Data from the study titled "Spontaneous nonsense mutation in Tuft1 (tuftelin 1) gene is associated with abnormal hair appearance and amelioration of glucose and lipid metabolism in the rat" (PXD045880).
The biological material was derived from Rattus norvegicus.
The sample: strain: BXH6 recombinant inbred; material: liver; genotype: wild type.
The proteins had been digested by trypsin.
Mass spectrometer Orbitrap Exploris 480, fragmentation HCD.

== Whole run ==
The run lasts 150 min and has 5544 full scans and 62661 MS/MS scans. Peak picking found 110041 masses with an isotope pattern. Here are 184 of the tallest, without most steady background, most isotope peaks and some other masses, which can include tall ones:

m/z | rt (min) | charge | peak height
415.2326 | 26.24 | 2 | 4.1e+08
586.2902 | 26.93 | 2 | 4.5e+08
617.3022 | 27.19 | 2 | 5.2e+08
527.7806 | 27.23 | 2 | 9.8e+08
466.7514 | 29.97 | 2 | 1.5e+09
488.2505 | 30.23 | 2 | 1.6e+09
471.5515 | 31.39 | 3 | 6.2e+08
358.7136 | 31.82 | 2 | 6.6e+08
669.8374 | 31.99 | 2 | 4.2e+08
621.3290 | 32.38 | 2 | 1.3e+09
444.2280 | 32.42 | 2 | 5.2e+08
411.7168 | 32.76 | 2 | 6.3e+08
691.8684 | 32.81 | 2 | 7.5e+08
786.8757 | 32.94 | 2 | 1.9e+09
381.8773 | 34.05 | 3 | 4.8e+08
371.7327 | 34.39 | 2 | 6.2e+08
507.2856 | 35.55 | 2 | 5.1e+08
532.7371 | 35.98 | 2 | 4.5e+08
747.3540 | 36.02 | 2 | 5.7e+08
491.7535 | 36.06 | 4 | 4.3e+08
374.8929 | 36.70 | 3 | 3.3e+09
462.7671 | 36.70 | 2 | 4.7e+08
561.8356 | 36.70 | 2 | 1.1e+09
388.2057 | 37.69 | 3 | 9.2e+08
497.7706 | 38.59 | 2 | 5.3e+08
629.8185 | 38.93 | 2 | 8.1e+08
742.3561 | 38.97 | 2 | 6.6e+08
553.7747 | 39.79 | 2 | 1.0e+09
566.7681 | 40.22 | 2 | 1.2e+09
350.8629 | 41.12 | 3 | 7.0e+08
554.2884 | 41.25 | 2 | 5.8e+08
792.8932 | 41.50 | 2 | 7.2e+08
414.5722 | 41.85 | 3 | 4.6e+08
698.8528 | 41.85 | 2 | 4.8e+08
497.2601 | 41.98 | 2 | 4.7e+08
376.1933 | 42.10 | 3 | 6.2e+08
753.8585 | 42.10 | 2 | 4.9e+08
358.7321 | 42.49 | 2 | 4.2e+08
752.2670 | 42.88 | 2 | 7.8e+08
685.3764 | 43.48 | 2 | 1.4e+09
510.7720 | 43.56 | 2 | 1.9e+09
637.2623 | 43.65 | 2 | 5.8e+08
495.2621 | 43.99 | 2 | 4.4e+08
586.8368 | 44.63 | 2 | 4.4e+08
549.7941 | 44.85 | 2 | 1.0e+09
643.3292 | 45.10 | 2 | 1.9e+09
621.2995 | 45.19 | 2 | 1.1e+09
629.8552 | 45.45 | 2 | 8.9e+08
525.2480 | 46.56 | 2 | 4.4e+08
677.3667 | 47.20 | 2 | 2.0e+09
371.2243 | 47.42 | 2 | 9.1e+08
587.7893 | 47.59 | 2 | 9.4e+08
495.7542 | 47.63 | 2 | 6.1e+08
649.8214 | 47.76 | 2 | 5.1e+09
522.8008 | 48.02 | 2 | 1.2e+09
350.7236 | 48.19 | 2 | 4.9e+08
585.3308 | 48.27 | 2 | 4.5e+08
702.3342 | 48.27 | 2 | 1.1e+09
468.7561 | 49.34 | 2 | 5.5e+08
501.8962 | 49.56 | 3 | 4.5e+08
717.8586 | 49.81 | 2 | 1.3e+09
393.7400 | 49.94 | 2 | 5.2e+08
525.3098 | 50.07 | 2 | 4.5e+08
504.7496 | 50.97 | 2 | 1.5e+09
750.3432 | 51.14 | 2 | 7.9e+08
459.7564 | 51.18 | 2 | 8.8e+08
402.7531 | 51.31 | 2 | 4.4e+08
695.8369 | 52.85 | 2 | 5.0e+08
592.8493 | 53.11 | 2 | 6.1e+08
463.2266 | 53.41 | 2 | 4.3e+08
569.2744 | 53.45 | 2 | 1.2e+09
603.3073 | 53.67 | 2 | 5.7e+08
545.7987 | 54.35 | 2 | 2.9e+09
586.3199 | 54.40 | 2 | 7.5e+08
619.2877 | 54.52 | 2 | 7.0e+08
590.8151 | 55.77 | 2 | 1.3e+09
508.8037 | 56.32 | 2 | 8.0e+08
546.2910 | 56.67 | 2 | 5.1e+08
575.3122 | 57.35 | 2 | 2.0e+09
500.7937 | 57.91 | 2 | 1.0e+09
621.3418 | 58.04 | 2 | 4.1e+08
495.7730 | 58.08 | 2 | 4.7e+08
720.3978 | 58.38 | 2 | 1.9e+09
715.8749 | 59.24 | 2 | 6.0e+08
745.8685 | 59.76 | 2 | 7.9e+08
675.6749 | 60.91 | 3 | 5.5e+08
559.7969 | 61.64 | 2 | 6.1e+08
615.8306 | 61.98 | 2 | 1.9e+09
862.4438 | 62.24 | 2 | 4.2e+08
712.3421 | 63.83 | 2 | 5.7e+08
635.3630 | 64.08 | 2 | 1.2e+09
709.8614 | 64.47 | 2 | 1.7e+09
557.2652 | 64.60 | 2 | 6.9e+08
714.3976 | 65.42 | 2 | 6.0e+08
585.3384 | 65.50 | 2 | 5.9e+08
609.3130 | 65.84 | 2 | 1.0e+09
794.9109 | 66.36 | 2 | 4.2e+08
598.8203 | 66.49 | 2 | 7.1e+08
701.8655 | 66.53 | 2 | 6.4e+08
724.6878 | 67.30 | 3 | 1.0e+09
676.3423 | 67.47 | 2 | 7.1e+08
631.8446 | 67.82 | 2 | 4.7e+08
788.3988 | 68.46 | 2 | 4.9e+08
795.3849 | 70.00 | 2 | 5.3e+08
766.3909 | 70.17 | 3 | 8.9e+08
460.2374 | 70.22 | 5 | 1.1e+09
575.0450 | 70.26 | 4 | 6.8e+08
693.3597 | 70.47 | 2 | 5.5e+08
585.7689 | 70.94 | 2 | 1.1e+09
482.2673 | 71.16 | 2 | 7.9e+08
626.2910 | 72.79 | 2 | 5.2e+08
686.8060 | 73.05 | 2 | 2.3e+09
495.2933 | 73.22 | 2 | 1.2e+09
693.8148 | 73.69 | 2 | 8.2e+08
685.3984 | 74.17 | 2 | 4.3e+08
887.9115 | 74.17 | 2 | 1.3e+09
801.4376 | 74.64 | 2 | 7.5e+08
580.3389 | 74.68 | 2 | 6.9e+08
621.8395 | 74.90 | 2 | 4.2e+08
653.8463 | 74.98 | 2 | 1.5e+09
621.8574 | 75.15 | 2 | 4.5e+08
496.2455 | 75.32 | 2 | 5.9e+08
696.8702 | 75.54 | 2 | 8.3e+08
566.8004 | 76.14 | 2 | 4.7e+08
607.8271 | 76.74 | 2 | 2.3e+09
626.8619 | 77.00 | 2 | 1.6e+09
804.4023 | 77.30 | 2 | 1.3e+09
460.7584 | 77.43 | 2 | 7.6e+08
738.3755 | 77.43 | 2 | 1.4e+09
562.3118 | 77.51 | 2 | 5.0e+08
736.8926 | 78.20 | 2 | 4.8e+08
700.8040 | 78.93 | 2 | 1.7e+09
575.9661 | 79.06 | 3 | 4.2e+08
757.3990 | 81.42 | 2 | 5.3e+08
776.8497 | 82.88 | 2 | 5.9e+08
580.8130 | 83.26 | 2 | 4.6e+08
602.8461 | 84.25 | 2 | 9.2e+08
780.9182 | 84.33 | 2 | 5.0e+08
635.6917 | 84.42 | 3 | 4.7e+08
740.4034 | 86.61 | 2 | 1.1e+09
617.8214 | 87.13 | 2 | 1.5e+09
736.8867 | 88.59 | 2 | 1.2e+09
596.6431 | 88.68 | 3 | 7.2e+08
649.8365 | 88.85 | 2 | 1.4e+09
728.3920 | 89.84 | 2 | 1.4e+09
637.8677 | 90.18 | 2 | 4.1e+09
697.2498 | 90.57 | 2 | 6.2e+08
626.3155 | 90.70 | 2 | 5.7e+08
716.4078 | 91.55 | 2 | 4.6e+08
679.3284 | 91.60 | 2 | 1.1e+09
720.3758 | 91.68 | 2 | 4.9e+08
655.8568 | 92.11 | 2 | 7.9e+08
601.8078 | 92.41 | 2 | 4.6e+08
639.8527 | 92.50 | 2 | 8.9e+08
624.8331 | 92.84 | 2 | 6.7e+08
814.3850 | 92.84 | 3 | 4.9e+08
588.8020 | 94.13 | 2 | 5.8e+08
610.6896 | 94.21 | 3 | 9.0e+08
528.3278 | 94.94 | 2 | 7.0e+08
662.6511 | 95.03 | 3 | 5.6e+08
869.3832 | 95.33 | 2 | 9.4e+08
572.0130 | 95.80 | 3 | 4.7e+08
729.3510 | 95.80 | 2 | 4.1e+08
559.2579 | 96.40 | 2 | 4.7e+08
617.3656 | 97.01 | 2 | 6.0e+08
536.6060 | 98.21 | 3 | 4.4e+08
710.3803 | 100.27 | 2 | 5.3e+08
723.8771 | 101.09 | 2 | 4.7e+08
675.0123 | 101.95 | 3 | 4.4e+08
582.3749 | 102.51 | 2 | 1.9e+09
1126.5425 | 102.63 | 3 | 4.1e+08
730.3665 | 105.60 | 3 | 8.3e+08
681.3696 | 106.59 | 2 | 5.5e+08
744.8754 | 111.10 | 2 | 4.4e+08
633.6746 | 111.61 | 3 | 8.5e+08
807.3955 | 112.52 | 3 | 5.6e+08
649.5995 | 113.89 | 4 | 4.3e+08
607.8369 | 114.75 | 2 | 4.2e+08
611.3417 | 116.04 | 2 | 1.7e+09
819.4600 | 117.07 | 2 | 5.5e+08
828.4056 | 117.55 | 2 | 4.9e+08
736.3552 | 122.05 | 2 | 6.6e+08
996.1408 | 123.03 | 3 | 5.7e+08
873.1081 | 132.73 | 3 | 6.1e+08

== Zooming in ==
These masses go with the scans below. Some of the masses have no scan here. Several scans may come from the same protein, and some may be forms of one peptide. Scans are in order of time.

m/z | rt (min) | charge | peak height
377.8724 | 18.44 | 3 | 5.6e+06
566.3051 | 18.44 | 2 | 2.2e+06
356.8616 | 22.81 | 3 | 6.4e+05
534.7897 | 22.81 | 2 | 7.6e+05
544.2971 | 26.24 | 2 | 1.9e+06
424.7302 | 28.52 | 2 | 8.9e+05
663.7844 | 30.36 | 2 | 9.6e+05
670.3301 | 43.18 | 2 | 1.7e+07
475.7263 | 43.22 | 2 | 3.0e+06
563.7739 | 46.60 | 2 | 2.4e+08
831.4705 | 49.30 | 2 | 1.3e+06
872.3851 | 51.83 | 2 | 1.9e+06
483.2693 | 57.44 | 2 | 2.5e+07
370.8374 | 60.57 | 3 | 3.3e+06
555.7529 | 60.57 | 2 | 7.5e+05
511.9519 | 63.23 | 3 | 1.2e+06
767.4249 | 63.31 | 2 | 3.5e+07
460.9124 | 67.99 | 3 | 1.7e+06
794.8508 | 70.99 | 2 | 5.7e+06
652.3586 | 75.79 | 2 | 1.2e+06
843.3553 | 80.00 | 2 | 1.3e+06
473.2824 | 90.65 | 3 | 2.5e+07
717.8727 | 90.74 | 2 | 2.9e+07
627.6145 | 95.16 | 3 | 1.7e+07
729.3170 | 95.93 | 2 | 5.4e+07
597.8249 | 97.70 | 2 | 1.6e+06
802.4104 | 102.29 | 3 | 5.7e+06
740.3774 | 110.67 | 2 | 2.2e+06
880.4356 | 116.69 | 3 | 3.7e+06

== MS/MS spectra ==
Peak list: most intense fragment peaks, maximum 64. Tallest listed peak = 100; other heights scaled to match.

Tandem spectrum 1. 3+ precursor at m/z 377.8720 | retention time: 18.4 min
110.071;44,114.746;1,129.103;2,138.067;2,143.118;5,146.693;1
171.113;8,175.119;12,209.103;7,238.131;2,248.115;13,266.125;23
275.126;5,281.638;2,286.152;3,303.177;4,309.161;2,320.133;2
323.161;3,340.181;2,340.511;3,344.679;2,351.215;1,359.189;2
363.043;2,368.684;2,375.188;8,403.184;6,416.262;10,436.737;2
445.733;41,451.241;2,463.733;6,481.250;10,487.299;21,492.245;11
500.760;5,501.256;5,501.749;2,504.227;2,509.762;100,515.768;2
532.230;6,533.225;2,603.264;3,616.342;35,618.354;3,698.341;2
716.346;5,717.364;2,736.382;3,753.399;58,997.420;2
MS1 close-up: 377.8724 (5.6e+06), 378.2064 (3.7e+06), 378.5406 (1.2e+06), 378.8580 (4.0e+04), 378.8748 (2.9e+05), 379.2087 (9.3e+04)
Rank 1: LGAHHEALQR, secure
Protein: Carbonic anhydrase 5A, mitochondrial (Ca5a, P43165)
Peak annotations:
- Imm-H, 110.071
- a2, 143.118
- b2, 171.113
- y1, 175.119
- int. AH, 209.103
- int. GAH, 266.125
- int. HH, 275.126
- y2-NH3, 286.152
- y2, 303.177
- b6++, 323.161
- int. GAHH, 403.184
- y3, 416.262
- y7++, 445.733
- y8++, 481.250
- y4, 487.299
- y9-H2O++, 500.760
- y9++, 509.762
- y5, 616.342
- b7-H2O, 698.341
- b7, 716.346
- y6, 753.399

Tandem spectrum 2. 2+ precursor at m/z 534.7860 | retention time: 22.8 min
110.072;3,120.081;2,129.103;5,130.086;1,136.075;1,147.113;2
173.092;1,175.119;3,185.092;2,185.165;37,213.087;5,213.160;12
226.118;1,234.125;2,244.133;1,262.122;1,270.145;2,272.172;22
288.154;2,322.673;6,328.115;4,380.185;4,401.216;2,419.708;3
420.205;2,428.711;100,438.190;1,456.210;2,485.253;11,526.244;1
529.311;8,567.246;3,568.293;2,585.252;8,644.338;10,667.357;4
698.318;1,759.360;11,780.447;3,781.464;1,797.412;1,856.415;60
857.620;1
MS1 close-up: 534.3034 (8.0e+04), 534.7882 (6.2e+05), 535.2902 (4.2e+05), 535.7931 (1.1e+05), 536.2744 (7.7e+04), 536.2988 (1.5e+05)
Rank 1: VLPDDKEPR, secure
Protein: Cytochrome P450 4F4 (Cyp4f4, P51869) (or a close relative)
Peak annotations:
- y1, 175.119
- int. PD-CO, 185.092
- a2, 185.165
- int. PD, 213.087
- b2, 213.160
- y2, 272.172
- y5++, 322.673
- int. PDD, 328.115
- y6++, 380.185
- y3, 401.216
- y7-H2O++, 419.708
- y7++, 428.711
- int. PDDK, 456.210
- y8++, 485.253
- y4, 529.311
- int. PDDKE, 585.252
- y5, 644.338
- y6, 759.360
- b7, 797.412
- y7, 856.415

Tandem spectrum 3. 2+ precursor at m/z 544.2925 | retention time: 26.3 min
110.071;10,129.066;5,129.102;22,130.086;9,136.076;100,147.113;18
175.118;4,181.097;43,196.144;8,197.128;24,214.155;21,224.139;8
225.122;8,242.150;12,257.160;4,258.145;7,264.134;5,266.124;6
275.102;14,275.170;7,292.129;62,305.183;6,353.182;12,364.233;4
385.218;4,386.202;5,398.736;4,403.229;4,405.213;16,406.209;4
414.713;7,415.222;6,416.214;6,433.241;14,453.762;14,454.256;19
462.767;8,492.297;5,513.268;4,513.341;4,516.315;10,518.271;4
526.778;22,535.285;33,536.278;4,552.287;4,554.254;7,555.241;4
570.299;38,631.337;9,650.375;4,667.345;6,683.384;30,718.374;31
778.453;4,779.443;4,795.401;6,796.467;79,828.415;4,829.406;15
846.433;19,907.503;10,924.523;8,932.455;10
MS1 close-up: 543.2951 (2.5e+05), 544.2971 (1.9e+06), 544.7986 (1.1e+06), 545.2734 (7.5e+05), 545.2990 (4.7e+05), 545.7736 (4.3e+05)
Rank 1: QLQSDLQQK, secure
Protein: IQ motif containing GTPase activating protein 1 (Iqgap1, A0A8I6AJK7)
Peak annotations:
- y1-H2O, 129.102
- y1-NH3, 130.086
- y1, 147.113
- a2, 214.155
- b2-H2O, 224.139
- b2-NH3, 225.122
- b2, 242.150
- y2-H2O, 257.160
- y2-NH3, 258.145
- y2, 275.170
- b3-NH3, 353.182
- y3-H2O, 385.218
- y3-NH3, 386.202
- y3, 403.229
- y7-H2O++, 414.713
- y4, 516.315
- prec-H2O++, 535.285
- b5-H2O, 554.254
- b5-NH3, 555.241
- y5, 631.337
- b6-H2O, 667.345
- y6, 718.374
- b7-H2O, 795.401
- y7-H2O, 828.415
- y7-NH3, 829.406
- y7, 846.433

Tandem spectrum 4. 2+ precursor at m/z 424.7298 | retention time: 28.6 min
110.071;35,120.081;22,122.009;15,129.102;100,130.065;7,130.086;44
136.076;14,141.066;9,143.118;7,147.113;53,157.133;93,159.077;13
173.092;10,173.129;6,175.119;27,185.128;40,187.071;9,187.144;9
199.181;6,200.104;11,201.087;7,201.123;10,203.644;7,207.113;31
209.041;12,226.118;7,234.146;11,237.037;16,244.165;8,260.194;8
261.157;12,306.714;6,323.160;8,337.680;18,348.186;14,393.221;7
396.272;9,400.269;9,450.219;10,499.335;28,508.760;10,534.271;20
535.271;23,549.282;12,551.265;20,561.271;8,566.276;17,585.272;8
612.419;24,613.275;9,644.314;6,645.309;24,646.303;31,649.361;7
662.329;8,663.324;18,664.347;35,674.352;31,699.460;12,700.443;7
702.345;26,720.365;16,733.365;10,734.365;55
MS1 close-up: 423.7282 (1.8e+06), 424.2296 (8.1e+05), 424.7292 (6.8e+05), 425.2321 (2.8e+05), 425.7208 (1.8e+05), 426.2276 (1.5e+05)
Rank 1: C(mmts)SLVRPK, secure
Protein: DNA replication licensing factor MCM3 (Mcm3, D3ZFP4)
Peak annotations:
- a1, 122.009
- y1-H2O, 129.102
- y1-NH3, 130.086
- y1, 147.113
- a2, 209.041
- b2, 237.037
- y2, 244.165
- y5++, 306.714
- y3, 400.269
- y4, 499.335
- y5, 612.419
- a6, 674.352
- b6, 702.345

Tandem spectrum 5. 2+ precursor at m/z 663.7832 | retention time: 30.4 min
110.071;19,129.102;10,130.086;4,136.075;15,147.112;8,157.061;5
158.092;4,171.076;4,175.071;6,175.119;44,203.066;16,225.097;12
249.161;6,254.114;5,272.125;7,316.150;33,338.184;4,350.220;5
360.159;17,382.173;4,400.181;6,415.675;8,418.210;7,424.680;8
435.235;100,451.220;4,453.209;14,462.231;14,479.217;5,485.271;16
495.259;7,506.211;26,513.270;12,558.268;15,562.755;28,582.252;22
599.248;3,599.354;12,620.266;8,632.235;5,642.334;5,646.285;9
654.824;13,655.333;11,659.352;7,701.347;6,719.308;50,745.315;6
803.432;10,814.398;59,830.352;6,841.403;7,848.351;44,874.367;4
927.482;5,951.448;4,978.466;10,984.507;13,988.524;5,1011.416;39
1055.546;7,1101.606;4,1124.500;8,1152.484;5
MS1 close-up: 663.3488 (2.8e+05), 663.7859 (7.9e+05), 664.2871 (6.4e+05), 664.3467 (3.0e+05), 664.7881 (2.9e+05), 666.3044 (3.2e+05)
Rank 1: SDLYEHEYDR, secure
Protein: Protein SON (Son, F1MAQ7)
Peak annotations:
- Imm-H, 110.071
- Imm-Y, 136.075
- y1-NH3, 158.092
- a2, 175.071
- y1, 175.119
- b2, 203.066
- b3, 316.150
- y5++, 360.159
- y6-H2O++, 415.675
- y6++, 424.680
- a4, 451.220
- y3, 453.209
- b4, 479.217
- y7++, 506.211
- y8++, 562.755
- y4, 582.252
- y9++, 620.266
- y5, 719.308
- b6, 745.315
- y6, 848.351
- y7, 1011.416
- y8, 1124.500

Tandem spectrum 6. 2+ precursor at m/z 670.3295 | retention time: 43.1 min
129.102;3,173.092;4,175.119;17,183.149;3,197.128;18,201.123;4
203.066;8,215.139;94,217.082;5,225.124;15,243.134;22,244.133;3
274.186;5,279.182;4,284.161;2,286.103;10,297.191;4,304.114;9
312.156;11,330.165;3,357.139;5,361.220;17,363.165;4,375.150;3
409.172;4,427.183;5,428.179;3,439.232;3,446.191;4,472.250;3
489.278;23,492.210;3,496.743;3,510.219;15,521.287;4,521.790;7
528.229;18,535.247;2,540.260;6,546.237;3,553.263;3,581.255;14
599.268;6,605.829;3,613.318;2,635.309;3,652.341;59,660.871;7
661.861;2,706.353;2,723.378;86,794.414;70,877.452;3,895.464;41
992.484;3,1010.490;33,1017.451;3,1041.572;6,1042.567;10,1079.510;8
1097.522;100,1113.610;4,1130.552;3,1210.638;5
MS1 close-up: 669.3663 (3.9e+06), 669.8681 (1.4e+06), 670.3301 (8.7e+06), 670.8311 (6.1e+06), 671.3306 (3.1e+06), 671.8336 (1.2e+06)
Rank 1: ELSDTAAYQSVR, secure
Protein: Sialate O-acetylesterase (Siae, P82450)
Peak annotations:
- int. TA, 173.092
- y1, 175.119
- int. LS, 201.123
- int. SD, 203.066
- a2, 215.139
- int. DT, 217.082
- b2-H2O, 225.124
- b2, 243.134
- y2, 274.186
- int. SDT-H2O, 286.103
- int. SDT, 304.114
- b3-H2O, 312.156
- b3, 330.165
- y3, 361.220
- int. AYQ, 363.165
- int. SDTA, 375.150
- b4-H2O, 427.183
- y8-H2O++, 439.232
- y4-NH3, 472.250
- y4, 489.278
- y9-H2O++, 496.743
- b5-H2O, 528.229
- y10-H2O++, 540.260
- b5, 546.237
- b6-H2O, 599.268
- y5-NH3, 635.309
- y5, 652.341
- y6-NH3, 706.353
- y6, 723.378
- y7, 794.414
- y8-H2O, 877.452
- y8, 895.464
- y9-H2O, 992.484
- y9, 1010.490
- y10-H2O, 1079.510
- y10, 1097.522

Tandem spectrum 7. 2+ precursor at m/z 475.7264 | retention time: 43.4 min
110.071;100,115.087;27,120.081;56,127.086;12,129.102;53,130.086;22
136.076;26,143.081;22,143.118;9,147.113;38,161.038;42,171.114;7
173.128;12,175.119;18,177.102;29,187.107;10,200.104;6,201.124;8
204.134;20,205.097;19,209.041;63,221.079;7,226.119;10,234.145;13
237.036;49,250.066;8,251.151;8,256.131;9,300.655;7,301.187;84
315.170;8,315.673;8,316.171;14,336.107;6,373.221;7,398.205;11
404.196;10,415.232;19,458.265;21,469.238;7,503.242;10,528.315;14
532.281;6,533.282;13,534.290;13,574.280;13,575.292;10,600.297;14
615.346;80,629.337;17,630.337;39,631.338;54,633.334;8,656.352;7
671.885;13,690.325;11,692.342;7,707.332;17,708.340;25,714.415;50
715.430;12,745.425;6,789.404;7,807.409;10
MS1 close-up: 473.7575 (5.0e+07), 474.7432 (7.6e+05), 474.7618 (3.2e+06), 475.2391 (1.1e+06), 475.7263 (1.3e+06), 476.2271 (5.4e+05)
Rank 1: SC(mmts)VSLNPGK, secure
Protein: Macrophage mannose receptor 1 (Mrc1, D3ZD31)
Peak annotations:
- y1-H2O, 129.102
- y1-NH3, 130.086
- y1, 147.113
- y2-NH3, 187.107
- y2, 204.134
- a2, 209.041
- b2, 237.036
- y3, 301.187
- b3, 336.107
- y4-NH3, 398.205
- y4, 415.232
- y5, 528.315
- y6, 615.346
- y7, 714.415

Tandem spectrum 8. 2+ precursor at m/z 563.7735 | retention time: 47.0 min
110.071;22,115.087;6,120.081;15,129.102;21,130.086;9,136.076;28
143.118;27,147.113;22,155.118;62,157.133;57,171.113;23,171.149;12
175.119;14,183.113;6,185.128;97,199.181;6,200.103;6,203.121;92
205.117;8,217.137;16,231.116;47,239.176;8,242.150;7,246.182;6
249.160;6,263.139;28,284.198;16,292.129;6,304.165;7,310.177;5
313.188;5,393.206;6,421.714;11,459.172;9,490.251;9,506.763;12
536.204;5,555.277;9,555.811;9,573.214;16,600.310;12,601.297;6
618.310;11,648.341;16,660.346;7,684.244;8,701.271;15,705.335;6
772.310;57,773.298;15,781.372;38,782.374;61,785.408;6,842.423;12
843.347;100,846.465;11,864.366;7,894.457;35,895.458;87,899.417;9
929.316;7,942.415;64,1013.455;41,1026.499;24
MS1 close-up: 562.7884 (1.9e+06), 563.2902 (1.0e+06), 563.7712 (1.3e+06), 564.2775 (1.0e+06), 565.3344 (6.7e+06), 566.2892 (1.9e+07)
Rank 1: IAVAAQNC(mmts)YK, secure
Protein: Triosephosphate isomerase (Tpi1, P48500)
Peak annotations:
- y1-H2O, 129.102
- y1-NH3, 130.086
- Imm-Y, 136.076
- y1, 147.113
- a2, 157.133
- b2, 185.128
- int. AVA, 242.150
- b3, 284.198
- y2, 310.177
- int. AVAA, 313.188
- y3, 459.172
- y4, 573.214
- y5-NH3, 684.244
- y5, 701.271
- y6, 772.310
- y7, 843.347
- y8, 942.415
- y9, 1013.455
Likely also present: VMIYQDEVK (2+, m/z 562.79): b2 231.116, y2 246.182, y4 490.251, y5 618.310, y6 781.372, y7 894.457

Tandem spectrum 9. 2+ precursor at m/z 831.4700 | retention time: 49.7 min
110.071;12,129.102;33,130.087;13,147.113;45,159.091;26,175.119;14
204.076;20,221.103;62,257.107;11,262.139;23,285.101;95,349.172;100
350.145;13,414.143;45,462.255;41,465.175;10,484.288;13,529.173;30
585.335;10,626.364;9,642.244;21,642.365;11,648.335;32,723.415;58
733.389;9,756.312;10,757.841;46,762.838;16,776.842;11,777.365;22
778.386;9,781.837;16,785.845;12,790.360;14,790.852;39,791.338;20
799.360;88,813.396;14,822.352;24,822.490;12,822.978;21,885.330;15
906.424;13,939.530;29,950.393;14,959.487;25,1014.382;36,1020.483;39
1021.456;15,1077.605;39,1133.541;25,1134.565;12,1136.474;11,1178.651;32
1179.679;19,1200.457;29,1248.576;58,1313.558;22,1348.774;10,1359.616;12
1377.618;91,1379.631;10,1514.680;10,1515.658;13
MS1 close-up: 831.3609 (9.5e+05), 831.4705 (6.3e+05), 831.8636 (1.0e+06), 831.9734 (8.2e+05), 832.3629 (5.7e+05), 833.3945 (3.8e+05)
Rank 1: KGQGLTGPSLPPGTPVR, probable
Protein: Peroxisomal bifunctional enzyme (Ehhadh, P07896)
Peak annotations:
- y1, 175.119
- b5, 484.288
- b6, 585.335
- y6, 626.364
- b7, 642.365
- y7, 723.415
- b10, 939.530
- y11, 1077.605
- y12, 1178.651
- y14, 1348.774
Likely also present: M(ox)HEDINEEWISDK (2+, m/z 831.36): y1 147.113, y2 262.139, b2 285.101, y3 349.172, b3 414.143, y4 462.255, b4 529.173, y5 648.335, y7 906.424, b8 1014.382, y9 1133.541, b9 1200.457, y10 1248.576, y11 1377.618, y12 1514.680

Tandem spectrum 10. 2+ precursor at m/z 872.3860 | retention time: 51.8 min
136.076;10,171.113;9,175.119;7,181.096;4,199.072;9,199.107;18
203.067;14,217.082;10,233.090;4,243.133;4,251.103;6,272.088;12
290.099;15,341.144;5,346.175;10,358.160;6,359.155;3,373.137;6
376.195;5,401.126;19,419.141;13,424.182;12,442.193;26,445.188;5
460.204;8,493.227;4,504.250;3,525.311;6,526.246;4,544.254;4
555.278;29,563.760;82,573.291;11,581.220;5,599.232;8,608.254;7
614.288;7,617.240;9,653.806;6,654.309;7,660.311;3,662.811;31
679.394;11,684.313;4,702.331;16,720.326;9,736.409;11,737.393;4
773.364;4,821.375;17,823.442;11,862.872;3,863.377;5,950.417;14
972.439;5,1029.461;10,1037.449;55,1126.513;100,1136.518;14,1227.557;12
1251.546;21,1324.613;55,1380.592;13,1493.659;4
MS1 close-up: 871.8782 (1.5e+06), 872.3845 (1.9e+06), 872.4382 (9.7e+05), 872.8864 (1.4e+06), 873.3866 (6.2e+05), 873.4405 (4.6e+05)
Rank 1: YSLEDVSETSEQSNR, secure
Protein: U5 small nuclear ribonucleoprotein TSSC4 (Tssc4, Q5XIB1)
Peak annotations:
- Imm-Y, 136.076
- y1, 175.119
- b2-H2O, 233.090
- b2, 251.103
- b3-H2O, 346.175
- int. LED, 358.160
- y3, 376.195
- b4, 493.227
- y4, 504.250
- b5, 608.254
- y6, 720.326
- y7, 821.375
- prec-H2O++, 863.377
- y8, 950.417
- y9, 1037.449
- y10, 1136.518
- y11, 1251.546
- y12, 1380.592
- y13, 1493.659
Likely also present: SDSEPTPGC(mmts)SGPGPGPVR (2+, m/z 871.88): b2 203.067, b3 290.099, b4 419.141, y5 525.311, b6 617.240, y8 736.409, y9 823.442, y10 972.439, y11 1029.461, y12 1126.513, y13 1227.557, y14 1324.613

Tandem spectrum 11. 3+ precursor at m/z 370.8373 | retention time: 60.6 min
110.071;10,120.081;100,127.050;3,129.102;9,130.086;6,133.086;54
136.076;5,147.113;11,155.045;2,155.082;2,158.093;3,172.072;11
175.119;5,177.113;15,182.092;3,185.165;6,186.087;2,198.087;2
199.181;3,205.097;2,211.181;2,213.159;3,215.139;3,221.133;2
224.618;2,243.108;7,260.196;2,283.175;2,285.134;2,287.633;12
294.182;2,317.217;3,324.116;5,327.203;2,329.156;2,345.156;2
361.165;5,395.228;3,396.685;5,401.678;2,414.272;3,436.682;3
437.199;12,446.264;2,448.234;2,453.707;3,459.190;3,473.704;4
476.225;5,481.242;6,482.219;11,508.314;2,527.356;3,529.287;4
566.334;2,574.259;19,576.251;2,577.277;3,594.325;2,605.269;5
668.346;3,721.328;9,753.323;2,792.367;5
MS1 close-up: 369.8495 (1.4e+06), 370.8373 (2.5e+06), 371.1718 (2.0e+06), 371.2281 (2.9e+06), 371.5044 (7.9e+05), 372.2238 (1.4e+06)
Rank 1: FGNAFHLC(mmts)R, secure
Protein: Pre-mRNA-processing-splicing factor 8 (Prpf8, G3V6H2)
Peak annotations:
- Imm-H, 110.071
- Imm-F, 120.081
- y1-NH3, 158.093
- int. GN, 172.072
- y1, 175.119
- int. NA, 186.087
- b2, 205.097
- int. GNA, 243.108
- int. FH, 285.134
- y4++, 287.633
- y2, 324.116
- y5++, 361.165
- y6++, 396.685
- y3, 437.199
- y7++, 453.707
- y8-NH3++, 473.704
- y8++, 482.219
- y4, 574.259
- y5, 721.328
- y6, 792.367

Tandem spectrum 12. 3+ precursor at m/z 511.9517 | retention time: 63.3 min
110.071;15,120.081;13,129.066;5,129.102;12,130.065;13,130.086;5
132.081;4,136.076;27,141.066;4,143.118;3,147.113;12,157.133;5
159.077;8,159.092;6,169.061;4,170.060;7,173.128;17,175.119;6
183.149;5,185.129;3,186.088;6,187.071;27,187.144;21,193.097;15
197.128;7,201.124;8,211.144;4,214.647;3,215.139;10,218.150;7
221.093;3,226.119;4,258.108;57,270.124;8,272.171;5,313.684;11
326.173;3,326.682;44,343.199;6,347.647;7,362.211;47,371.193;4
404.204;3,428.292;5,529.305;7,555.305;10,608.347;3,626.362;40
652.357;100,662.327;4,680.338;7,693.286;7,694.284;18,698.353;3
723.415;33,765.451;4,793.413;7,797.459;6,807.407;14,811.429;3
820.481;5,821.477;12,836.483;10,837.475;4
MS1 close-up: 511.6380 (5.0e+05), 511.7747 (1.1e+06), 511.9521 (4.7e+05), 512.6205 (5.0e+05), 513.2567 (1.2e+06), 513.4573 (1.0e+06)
Relative to scan 9, this peptide measures about 128.09 Da lighter. Recurring here: that scan's y1, y6 and y7. Shifted by that mass: scan 9's b10 to 811.429 (b9 here).
Rank 1: GQGLTGPSLPPGTPVR, probable
Protein: Peroxisomal bifunctional enzyme (Ehhadh, P07896)
Peak annotations:
- b2-NH3, 169.061
- y1, 175.119
- b2, 186.088
- y6++, 313.684
- y7++, 362.211
- y5, 529.305
- y6-H2O, 608.347
- y6, 626.362
- b8-H2O, 680.338
- b8, 698.353
- y7, 723.415
- b9-H2O, 793.413
- b9, 811.429

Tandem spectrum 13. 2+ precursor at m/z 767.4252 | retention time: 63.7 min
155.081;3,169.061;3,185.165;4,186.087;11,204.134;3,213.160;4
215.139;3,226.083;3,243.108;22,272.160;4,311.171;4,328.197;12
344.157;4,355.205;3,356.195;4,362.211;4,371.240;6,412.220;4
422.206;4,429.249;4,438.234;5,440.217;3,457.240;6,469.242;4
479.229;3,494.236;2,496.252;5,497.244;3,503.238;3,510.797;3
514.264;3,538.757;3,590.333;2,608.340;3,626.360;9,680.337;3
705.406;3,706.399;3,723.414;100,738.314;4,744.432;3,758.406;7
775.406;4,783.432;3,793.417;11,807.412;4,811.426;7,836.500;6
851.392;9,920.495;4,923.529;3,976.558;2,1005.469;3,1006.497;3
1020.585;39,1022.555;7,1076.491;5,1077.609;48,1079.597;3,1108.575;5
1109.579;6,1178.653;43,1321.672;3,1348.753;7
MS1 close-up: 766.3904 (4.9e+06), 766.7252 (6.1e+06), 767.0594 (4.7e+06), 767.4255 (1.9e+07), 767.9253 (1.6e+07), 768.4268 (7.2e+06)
The same neutral mass as scan 12, at another charge and at about the same time. Shared peaks include that scan's b2, b9, y6 and y7.
Rank 1: GQGLTGPSLPPGTPVR, secure
Protein: Peroxisomal bifunctional enzyme (Ehhadh, P07896)
Peak annotations:
- int. GP, 155.081
- b2-NH3, 169.061
- b2, 186.087
- int. LT, 215.139
- b3-NH3, 226.083
- b3, 243.108
- int. GLT, 272.160
- a4, 328.197
- b4, 356.195
- y3, 371.240
- b5-NH3, 440.217
- b5, 457.240
- b6-H2O, 496.252
- y10++, 510.797
- b6, 514.264
- y6, 626.360
- b8-H2O, 680.337
- y7-H2O, 705.406
- y7, 723.414
- a9, 783.432
- b9-H2O, 793.417
- b9, 811.426
- y8, 836.500
- y9, 923.529
- y10, 1020.585
- y11, 1077.609
- y12, 1178.653
- y14, 1348.753
Likely also present: AADHVEDLPGALSTLSDLHAHK (3+, m/z 766.39): b5 494.236, y7 807.412, b8 851.392, y8 920.495, b10 1005.469, y10 1108.575

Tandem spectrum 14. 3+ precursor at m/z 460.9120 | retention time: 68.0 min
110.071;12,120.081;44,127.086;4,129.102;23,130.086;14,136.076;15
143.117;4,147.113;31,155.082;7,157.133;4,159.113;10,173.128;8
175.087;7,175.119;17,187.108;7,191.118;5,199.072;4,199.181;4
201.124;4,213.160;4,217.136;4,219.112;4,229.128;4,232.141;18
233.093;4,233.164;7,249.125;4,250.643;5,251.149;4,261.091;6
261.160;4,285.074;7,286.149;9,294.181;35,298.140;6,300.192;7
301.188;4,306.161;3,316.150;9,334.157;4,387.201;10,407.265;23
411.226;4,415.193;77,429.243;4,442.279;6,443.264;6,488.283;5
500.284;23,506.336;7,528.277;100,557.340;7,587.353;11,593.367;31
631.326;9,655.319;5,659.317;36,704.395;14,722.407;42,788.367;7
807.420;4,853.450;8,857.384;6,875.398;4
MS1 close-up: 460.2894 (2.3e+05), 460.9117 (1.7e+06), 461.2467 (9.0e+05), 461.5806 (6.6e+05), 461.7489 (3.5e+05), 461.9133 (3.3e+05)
Rank 1: REEIMESVLFK, secure
Protein: Ataxin 2 (Atxn2, A0A8I5ZRB2)
Peak annotations:
- Imm-F, 120.081
- y1-H2O, 129.102
- y1-NH3, 130.086
- y1, 147.113
- int. SV-CO, 159.113
- int. SV, 187.108
- int. VL, 213.160
- int. LF-CO, 233.164
- int. ME, 261.091
- int. LF, 261.160
- b2, 286.149
- y2, 294.181
- int. ESV-H2O, 298.140
- int. SVL, 300.192
- int. ESV, 316.150
- a3, 387.201
- y3, 407.265
- b3, 415.193
- a4, 500.284
- y4, 506.336
- b4, 528.277
- y5, 593.367
- a5, 631.326
- b5, 659.317
- y6-H2O, 704.395
- y6, 722.407
- b6, 788.367
- y7, 853.450
- b7-H2O, 857.384
- b7, 875.398

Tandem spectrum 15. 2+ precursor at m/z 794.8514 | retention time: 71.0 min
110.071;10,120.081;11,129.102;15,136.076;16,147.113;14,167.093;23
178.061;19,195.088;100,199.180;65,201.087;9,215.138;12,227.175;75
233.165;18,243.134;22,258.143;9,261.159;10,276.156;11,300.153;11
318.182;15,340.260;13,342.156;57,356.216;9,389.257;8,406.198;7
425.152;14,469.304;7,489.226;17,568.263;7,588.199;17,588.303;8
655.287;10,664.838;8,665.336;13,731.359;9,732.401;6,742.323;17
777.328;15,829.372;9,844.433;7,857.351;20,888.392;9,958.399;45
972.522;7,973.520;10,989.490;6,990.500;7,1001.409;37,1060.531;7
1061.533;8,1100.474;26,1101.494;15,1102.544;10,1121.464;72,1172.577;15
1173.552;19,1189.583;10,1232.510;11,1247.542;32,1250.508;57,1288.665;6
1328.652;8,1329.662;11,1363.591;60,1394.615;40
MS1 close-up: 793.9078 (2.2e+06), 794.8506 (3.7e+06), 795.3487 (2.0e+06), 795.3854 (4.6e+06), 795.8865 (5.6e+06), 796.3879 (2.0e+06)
Rank 1: GHFFVGDQIYC(mmts)EK, secure
Protein: PDZ and LIM domain protein 1 (Pdlim1, P52944)
Peak annotations:
- Imm-H, 110.071
- Imm-F, 120.081
- y1-H2O, 129.102
- Imm-Y, 136.076
- y1, 147.113
- a2, 167.093
- b2, 195.088
- y2-H2O, 258.143
- y2, 276.156
- b3, 342.156
- y3, 425.152
- b4, 489.226
- b8, 888.392
- y8, 1001.409
- y9, 1100.474
- y10, 1247.542
- y11, 1394.615
Likely also present: LLLEYTDSSYEEK (2+, m/z 795.38): b2 227.175, b3 340.260, b4 469.304, y4 568.263, y6 742.323, y7 857.351, y8 958.399, y9 1121.464, y10 1250.508, y11 1363.591

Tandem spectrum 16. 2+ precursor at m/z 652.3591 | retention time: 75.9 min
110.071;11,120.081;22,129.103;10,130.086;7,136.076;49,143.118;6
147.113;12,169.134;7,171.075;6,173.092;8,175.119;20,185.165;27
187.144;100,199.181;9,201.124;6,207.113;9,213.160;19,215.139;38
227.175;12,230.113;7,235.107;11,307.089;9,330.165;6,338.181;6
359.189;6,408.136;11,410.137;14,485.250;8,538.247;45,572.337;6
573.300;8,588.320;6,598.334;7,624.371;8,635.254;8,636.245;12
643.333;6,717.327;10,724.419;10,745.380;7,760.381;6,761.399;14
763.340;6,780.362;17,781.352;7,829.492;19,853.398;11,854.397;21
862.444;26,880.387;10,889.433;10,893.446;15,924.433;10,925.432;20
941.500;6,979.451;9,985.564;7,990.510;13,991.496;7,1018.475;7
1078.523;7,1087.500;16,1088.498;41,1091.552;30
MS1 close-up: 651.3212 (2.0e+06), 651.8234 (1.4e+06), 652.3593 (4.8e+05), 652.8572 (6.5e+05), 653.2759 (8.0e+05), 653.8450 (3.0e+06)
Rank 1: VLTQTYIFYR, secure
Protein: Cytochrome P450 4F4 (Cyp4f4, P51869)
Peak annotations:
- Imm-F, 120.081
- Imm-Y, 136.076
- y1, 175.119
- a2, 185.165
- b2, 213.160
- y2, 338.181
- y3, 485.250
- y4, 598.334
- y5, 761.399
- y6, 862.444
- y7, 990.510
- y8, 1091.552

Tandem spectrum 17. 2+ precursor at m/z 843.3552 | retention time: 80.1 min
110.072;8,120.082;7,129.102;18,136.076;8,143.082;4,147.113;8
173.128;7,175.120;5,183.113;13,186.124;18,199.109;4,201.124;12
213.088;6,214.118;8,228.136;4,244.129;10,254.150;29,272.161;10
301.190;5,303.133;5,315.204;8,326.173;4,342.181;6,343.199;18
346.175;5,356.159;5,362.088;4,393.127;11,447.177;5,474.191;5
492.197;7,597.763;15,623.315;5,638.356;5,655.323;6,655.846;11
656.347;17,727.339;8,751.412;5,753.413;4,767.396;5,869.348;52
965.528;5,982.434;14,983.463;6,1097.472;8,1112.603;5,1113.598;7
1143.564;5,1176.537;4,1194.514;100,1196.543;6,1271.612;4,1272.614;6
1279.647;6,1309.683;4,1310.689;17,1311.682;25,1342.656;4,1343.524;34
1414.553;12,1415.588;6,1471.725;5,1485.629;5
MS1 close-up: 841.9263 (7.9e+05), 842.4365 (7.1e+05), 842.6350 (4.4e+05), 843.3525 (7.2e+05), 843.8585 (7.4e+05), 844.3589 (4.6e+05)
Rank 1: VTAAC(mmts)PDLPC(mmts)SQSSSK, secure
Protein: Receptor (chemosensory) transporter protein 3 (Rtp3, D4A1N0)
Peak annotations:
- y1-H2O, 129.102
- int. AA, 143.082
- y1, 147.113
- a2, 173.128
- b2-H2O, 183.113
- b2, 201.124
- int. PD, 213.088
- int. TAA, 244.129
- b3-H2O, 254.150
- b3, 272.161
- int. SQS, 303.133
- a4, 315.204
- int. PDL, 326.173
- b4, 343.199
- int. C(mmts)PD, 362.088
- int. TAAC(mmts), 393.127
- int. LPC(mmts)S, 447.177
- b5-H2O, 474.191
- b5, 492.197
- y11++, 597.763
- y8, 869.348
- y9, 982.434
- y10, 1097.472
- y11, 1194.514
- y12, 1343.524
- y13, 1414.553

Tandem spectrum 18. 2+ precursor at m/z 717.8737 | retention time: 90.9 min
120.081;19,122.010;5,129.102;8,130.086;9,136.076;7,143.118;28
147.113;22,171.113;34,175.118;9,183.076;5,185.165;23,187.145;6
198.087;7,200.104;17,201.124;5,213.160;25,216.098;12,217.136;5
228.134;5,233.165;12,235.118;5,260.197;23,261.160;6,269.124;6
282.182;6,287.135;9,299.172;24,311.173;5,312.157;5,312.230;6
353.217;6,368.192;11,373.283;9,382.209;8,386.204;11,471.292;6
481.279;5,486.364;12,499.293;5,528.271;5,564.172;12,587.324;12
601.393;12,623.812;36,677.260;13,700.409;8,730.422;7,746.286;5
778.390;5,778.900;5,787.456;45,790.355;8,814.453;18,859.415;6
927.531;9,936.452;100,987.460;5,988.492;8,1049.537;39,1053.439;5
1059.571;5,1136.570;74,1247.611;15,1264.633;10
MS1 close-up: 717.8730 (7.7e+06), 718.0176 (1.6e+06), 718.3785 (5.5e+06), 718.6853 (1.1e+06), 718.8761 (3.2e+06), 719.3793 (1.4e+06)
Rank 1: VAQSLC(mmts)GEDLIIK, secure
Protein: TAR DNA-binding protein 43 (Tardbp, A0A8I6GLU8)
Peak annotations:
- y1-H2O, 129.102
- y1-NH3, 130.086
- a2, 143.118
- y1, 147.113
- b2, 171.113
- int. QS-H2O, 198.087
- int. AQ, 200.104
- int. SL, 201.124
- int. QS, 216.098
- y2, 260.197
- int. AQS-H2O, 269.124
- int. AQS, 287.135
- b3, 299.172
- b4-H2O, 368.192
- y3, 373.283
- b4, 386.204
- a5, 471.292
- b5-H2O, 481.279
- y4, 486.364
- b5, 499.293
- y5, 601.393
- y11-H2O++, 623.812
- y7, 787.456
- y8, 936.452
- y9, 1049.537
- y10, 1136.570
- y11-NH3, 1247.611
- y11, 1264.633

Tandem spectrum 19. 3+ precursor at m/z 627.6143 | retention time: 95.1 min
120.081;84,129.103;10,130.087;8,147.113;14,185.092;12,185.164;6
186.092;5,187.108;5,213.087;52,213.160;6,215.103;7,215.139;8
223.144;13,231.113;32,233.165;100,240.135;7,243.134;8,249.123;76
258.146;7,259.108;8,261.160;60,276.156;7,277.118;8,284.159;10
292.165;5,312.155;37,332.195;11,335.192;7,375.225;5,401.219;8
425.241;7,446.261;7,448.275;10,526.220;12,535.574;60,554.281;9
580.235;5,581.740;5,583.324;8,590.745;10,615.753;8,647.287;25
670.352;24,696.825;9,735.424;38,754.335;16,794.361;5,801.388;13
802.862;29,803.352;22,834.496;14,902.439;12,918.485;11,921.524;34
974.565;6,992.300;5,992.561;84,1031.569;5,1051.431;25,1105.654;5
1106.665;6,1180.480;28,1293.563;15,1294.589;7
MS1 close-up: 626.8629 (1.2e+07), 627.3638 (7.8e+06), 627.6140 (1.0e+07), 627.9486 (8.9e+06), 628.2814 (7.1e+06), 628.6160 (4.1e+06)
Rank 1: EFPDVLEC(mmts)TMSHAVEK, secure
Protein: Glutamate--cysteine ligase regulatory subunit (Gclm, P48508)
Peak annotations:
- Imm-F, 120.081
- y1-H2O, 129.103
- y1-NH3, 130.087
- y1, 147.113
- int. PD-CO, 185.092
- int. VL-CO, 185.164
- int. DV-CO, 187.108
- int. PD, 213.087
- int. VL, 213.160
- int. DV, 215.103
- int. LE-CO, 215.139
- int. LE, 243.134
- a2, 249.123
- y2-H2O, 258.146
- b2-H2O, 259.108
- y2, 276.156
- b2, 277.118
- y5++, 292.165
- int. PDV, 312.155
- y3, 375.225
- int. PDVL, 425.241
- y4, 446.261
- y9++, 526.220
- y14+++, 535.574
- int. PDVLE, 554.281
- y10-H2O++, 581.740
- y5, 583.324
- y10++, 590.745
- y11++, 647.287
- y6, 670.352
- y12++, 696.825
- y13++, 754.335
- y7, 801.388
- y14++, 802.862
- b14++, 803.352
- y8, 902.439
- y9, 1051.431
- y10, 1180.480
- y11, 1293.563
Likely also present: FLASVSTVLTSK (2+, m/z 626.86): b2 261.160, b3 332.195, y3 335.192, y4 448.275, y7 735.424, y8 834.496, y9 921.524, y10 992.561, y11 1105.654

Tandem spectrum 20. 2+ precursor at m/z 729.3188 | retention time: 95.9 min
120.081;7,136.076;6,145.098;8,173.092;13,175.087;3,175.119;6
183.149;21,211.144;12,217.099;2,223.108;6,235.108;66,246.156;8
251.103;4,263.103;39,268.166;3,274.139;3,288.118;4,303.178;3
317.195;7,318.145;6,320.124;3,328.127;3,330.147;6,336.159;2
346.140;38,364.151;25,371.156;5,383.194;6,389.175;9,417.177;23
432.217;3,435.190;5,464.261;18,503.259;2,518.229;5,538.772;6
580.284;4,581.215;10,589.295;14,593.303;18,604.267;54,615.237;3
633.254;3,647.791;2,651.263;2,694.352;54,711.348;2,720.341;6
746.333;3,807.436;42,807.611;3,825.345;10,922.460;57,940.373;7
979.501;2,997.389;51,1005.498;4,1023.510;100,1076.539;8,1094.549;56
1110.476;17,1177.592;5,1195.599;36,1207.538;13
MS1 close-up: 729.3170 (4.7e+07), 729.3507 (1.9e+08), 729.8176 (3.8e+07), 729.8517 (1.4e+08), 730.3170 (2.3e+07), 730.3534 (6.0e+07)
Rank 1: YSPLGDMLC(mmts)EAGR, secure
Protein: Peroxisomal bifunctional enzyme (Ehhadh, P07896)
Peak annotations:
- Imm-Y, 136.076
- y1, 175.119
- a2, 223.108
- b2, 251.103
- int. PLG, 268.166
- y3, 303.178
- b3-H2O, 330.147
- int. PLGD, 383.194
- y4, 432.217
- y5, 581.215
- y11++, 604.267
- y12++, 647.791
- y7, 825.345
- y8, 940.373
- y9, 997.389
- y10, 1110.476
- y11, 1207.538
Likely also present: DFTATDLTEFAAR (2+, m/z 729.35): y2 246.156, b2 263.103, y3 317.195, b3 364.151, b4 435.190, y4 464.261, y5 593.303, b6 651.263, y6 694.352, y7 807.436, y8 922.460, y9 1023.510, y10 1094.549, y11 1195.599

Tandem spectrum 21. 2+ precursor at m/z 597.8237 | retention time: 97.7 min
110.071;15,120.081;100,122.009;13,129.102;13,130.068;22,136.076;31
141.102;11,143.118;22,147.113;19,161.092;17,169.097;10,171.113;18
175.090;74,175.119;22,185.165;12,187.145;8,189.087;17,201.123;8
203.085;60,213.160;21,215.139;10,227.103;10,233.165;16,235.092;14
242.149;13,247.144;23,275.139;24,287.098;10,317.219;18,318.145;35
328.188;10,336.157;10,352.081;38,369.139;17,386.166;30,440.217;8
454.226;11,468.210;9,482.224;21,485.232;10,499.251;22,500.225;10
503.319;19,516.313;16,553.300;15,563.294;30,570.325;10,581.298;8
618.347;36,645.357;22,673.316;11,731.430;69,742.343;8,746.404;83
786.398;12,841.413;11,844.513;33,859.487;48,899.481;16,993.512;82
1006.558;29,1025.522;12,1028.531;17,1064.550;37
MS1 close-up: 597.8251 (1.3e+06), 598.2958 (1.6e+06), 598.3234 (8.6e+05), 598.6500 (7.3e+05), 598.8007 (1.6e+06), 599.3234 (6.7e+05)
Rank 1: TSFLTELIDR, secure
Protein: a variant or close relative of Serine/threonine-protein kinase 24 (Stk24, B0LT89)
Peak annotations:
- Imm-F, 120.081
- a2, 161.092
- y1, 175.119
- b2, 189.087
- b3-H2O, 318.145
- b3, 336.157
- y4, 516.313
- y5, 645.357
- y6, 746.404
- y7, 859.487
- y8, 1006.558

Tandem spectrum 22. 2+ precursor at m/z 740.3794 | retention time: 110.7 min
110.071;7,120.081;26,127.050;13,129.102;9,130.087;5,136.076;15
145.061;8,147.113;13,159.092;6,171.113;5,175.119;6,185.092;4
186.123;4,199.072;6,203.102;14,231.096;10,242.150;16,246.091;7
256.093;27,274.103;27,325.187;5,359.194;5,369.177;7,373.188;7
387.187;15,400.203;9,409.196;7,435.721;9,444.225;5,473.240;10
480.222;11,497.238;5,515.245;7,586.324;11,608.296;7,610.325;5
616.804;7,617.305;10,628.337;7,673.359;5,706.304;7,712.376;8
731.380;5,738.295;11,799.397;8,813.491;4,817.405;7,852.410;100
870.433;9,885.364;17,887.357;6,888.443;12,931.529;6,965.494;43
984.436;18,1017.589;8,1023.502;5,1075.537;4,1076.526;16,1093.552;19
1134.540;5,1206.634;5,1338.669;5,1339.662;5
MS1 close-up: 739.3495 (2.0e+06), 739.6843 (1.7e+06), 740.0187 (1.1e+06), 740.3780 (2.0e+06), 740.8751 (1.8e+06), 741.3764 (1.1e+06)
Rank 1: GSELQLPFQAC(mmts)LK, probable
Protein: Pre-mRNA-processing-splicing factor 8 (Prpf8, G3V6H2)
Peak annotations:
- Imm-F, 120.081
- b2-H2O, 127.050
- y1-H2O, 129.102
- y1-NH3, 130.087
- b2, 145.061
- y1, 147.113
- int. LQ, 242.150
- b3-H2O, 256.093
- b3, 274.103
- a4, 359.194
- b4-H2O, 369.177
- int. PFQ, 373.188
- b4, 387.187
- y3, 409.196
- int. PFQA, 444.225
- b5-H2O, 497.238
- b5, 515.245
- b6-H2O, 610.325
- int. PFQAC(mmts)L, 706.304
- y7, 852.410
- y8, 965.494
- y9-NH3, 1076.526
- y9, 1093.552
- y10, 1206.634

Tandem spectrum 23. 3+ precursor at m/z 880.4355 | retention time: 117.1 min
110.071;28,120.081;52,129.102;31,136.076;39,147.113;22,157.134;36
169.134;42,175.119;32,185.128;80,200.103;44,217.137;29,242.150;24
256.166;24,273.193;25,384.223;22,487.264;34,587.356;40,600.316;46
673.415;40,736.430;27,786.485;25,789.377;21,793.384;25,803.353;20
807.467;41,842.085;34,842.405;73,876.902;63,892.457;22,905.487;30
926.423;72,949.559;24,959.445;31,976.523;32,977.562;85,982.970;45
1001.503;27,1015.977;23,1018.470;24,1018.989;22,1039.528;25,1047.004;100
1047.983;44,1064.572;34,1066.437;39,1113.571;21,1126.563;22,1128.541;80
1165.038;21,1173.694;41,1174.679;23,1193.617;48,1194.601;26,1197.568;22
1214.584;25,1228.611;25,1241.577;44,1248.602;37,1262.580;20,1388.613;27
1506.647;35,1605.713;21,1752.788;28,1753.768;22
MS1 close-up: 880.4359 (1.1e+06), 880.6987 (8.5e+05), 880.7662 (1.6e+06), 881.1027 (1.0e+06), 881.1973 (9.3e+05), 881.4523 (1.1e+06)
Rank 1: LAAQYGALVFVDEC(mmts)HATGFLGPTGR, secure
Protein: Glycine C-acetyltransferase (Gcat, A0ABK0M2J0)
Peak annotations:
- Imm-H, 110.071
- Imm-F, 120.081
- Imm-Y, 136.076
- a2, 157.134
- y1, 175.119
- b2, 185.128
- int. AQ, 200.103
- int. GAL, 242.150
- b3, 256.166
- b4, 384.223
- y5, 487.264
- y15++, 803.353
- y16++, 876.902
- y9, 905.487
- y17++, 926.423
- y10, 976.523
- y18++, 982.970
- y20++, 1047.004
- y11, 1113.571
- y21++, 1128.541
- y12, 1262.580
- y14, 1506.647
- y15, 1605.713
- y16, 1752.788

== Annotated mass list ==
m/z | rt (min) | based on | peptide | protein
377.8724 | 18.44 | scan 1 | LGAHHEALQR | Ca5a
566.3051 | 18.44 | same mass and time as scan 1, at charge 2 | LGAHHEALQR | Ca5a
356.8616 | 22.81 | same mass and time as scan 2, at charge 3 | VLPDDKEPR | Cyp4f4 (or a close relative)
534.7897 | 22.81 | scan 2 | VLPDDKEPR | Cyp4f4 (or a close relative)
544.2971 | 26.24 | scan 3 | QLQSDLQQK | Iqgap1
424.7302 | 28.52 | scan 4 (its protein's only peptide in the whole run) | C(mmts)SLVRPK | Mcm3 (rests on one peptide)
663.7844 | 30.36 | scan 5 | SDLYEHEYDR | Son
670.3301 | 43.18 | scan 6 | ELSDTAAYQSVR | Siae
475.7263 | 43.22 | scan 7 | SC(mmts)VSLNPGK | Mrc1
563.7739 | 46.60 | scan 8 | IAVAAQNC(mmts)YK | Tpi1
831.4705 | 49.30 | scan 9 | KGQGLTGPSLPPGTPVR | Ehhadh
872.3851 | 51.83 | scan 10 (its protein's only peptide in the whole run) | YSLEDVSETSEQSNR | Tssc4 (rests on one peptide)
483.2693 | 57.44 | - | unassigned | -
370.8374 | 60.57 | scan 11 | FGNAFHLC(mmts)R | Prpf8
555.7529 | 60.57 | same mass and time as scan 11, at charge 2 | FGNAFHLC(mmts)R | Prpf8
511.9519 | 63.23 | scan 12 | GQGLTGPSLPPGTPVR | Ehhadh
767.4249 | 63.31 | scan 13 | GQGLTGPSLPPGTPVR | Ehhadh
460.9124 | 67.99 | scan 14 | REEIMESVLFK | Atxn2
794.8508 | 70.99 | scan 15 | GHFFVGDQIYC(mmts)EK | Pdlim1
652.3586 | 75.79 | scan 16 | VLTQTYIFYR | Cyp4f4
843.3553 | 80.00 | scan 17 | VTAAC(mmts)PDLPC(mmts)SQSSSK | Rtp3
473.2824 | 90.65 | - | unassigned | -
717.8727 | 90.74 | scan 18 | VAQSLC(mmts)GEDLIIK | Tardbp
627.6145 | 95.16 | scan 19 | EFPDVLEC(mmts)TMSHAVEK | Gclm
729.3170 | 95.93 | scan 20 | YSPLGDMLC(mmts)EAGR | Ehhadh
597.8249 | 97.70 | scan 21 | TSFLTELIDR | a variant or close relative of Stk24
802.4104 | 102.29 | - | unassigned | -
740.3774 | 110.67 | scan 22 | GSELQLPFQAC(mmts)LK | Prpf8
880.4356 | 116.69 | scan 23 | LAAQYGALVFVDEC(mmts)HATGFLGPTGR | Gcat

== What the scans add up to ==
- Scans 2 and 16: 2 peptides of Cytochrome P450 4F4 (Cyp4f4, P51869). These scans cover residues 34-43 and 491-499 of its 522 residues. 1 of the peptides could also come from a close relative.
- Scans 9, 12, 13 and 20: 3 peptides of Peroxisomal bifunctional enzyme (Ehhadh, P07896). These scans cover residues 534-550 and 557-569 of its 722 residues.
- Scans 11 and 22: 2 peptides of Pre-mRNA-processing-splicing factor 8 (Prpf8, G3V6H2). These scans cover residues 540-548 and 1886-1898 of its 2335 residues.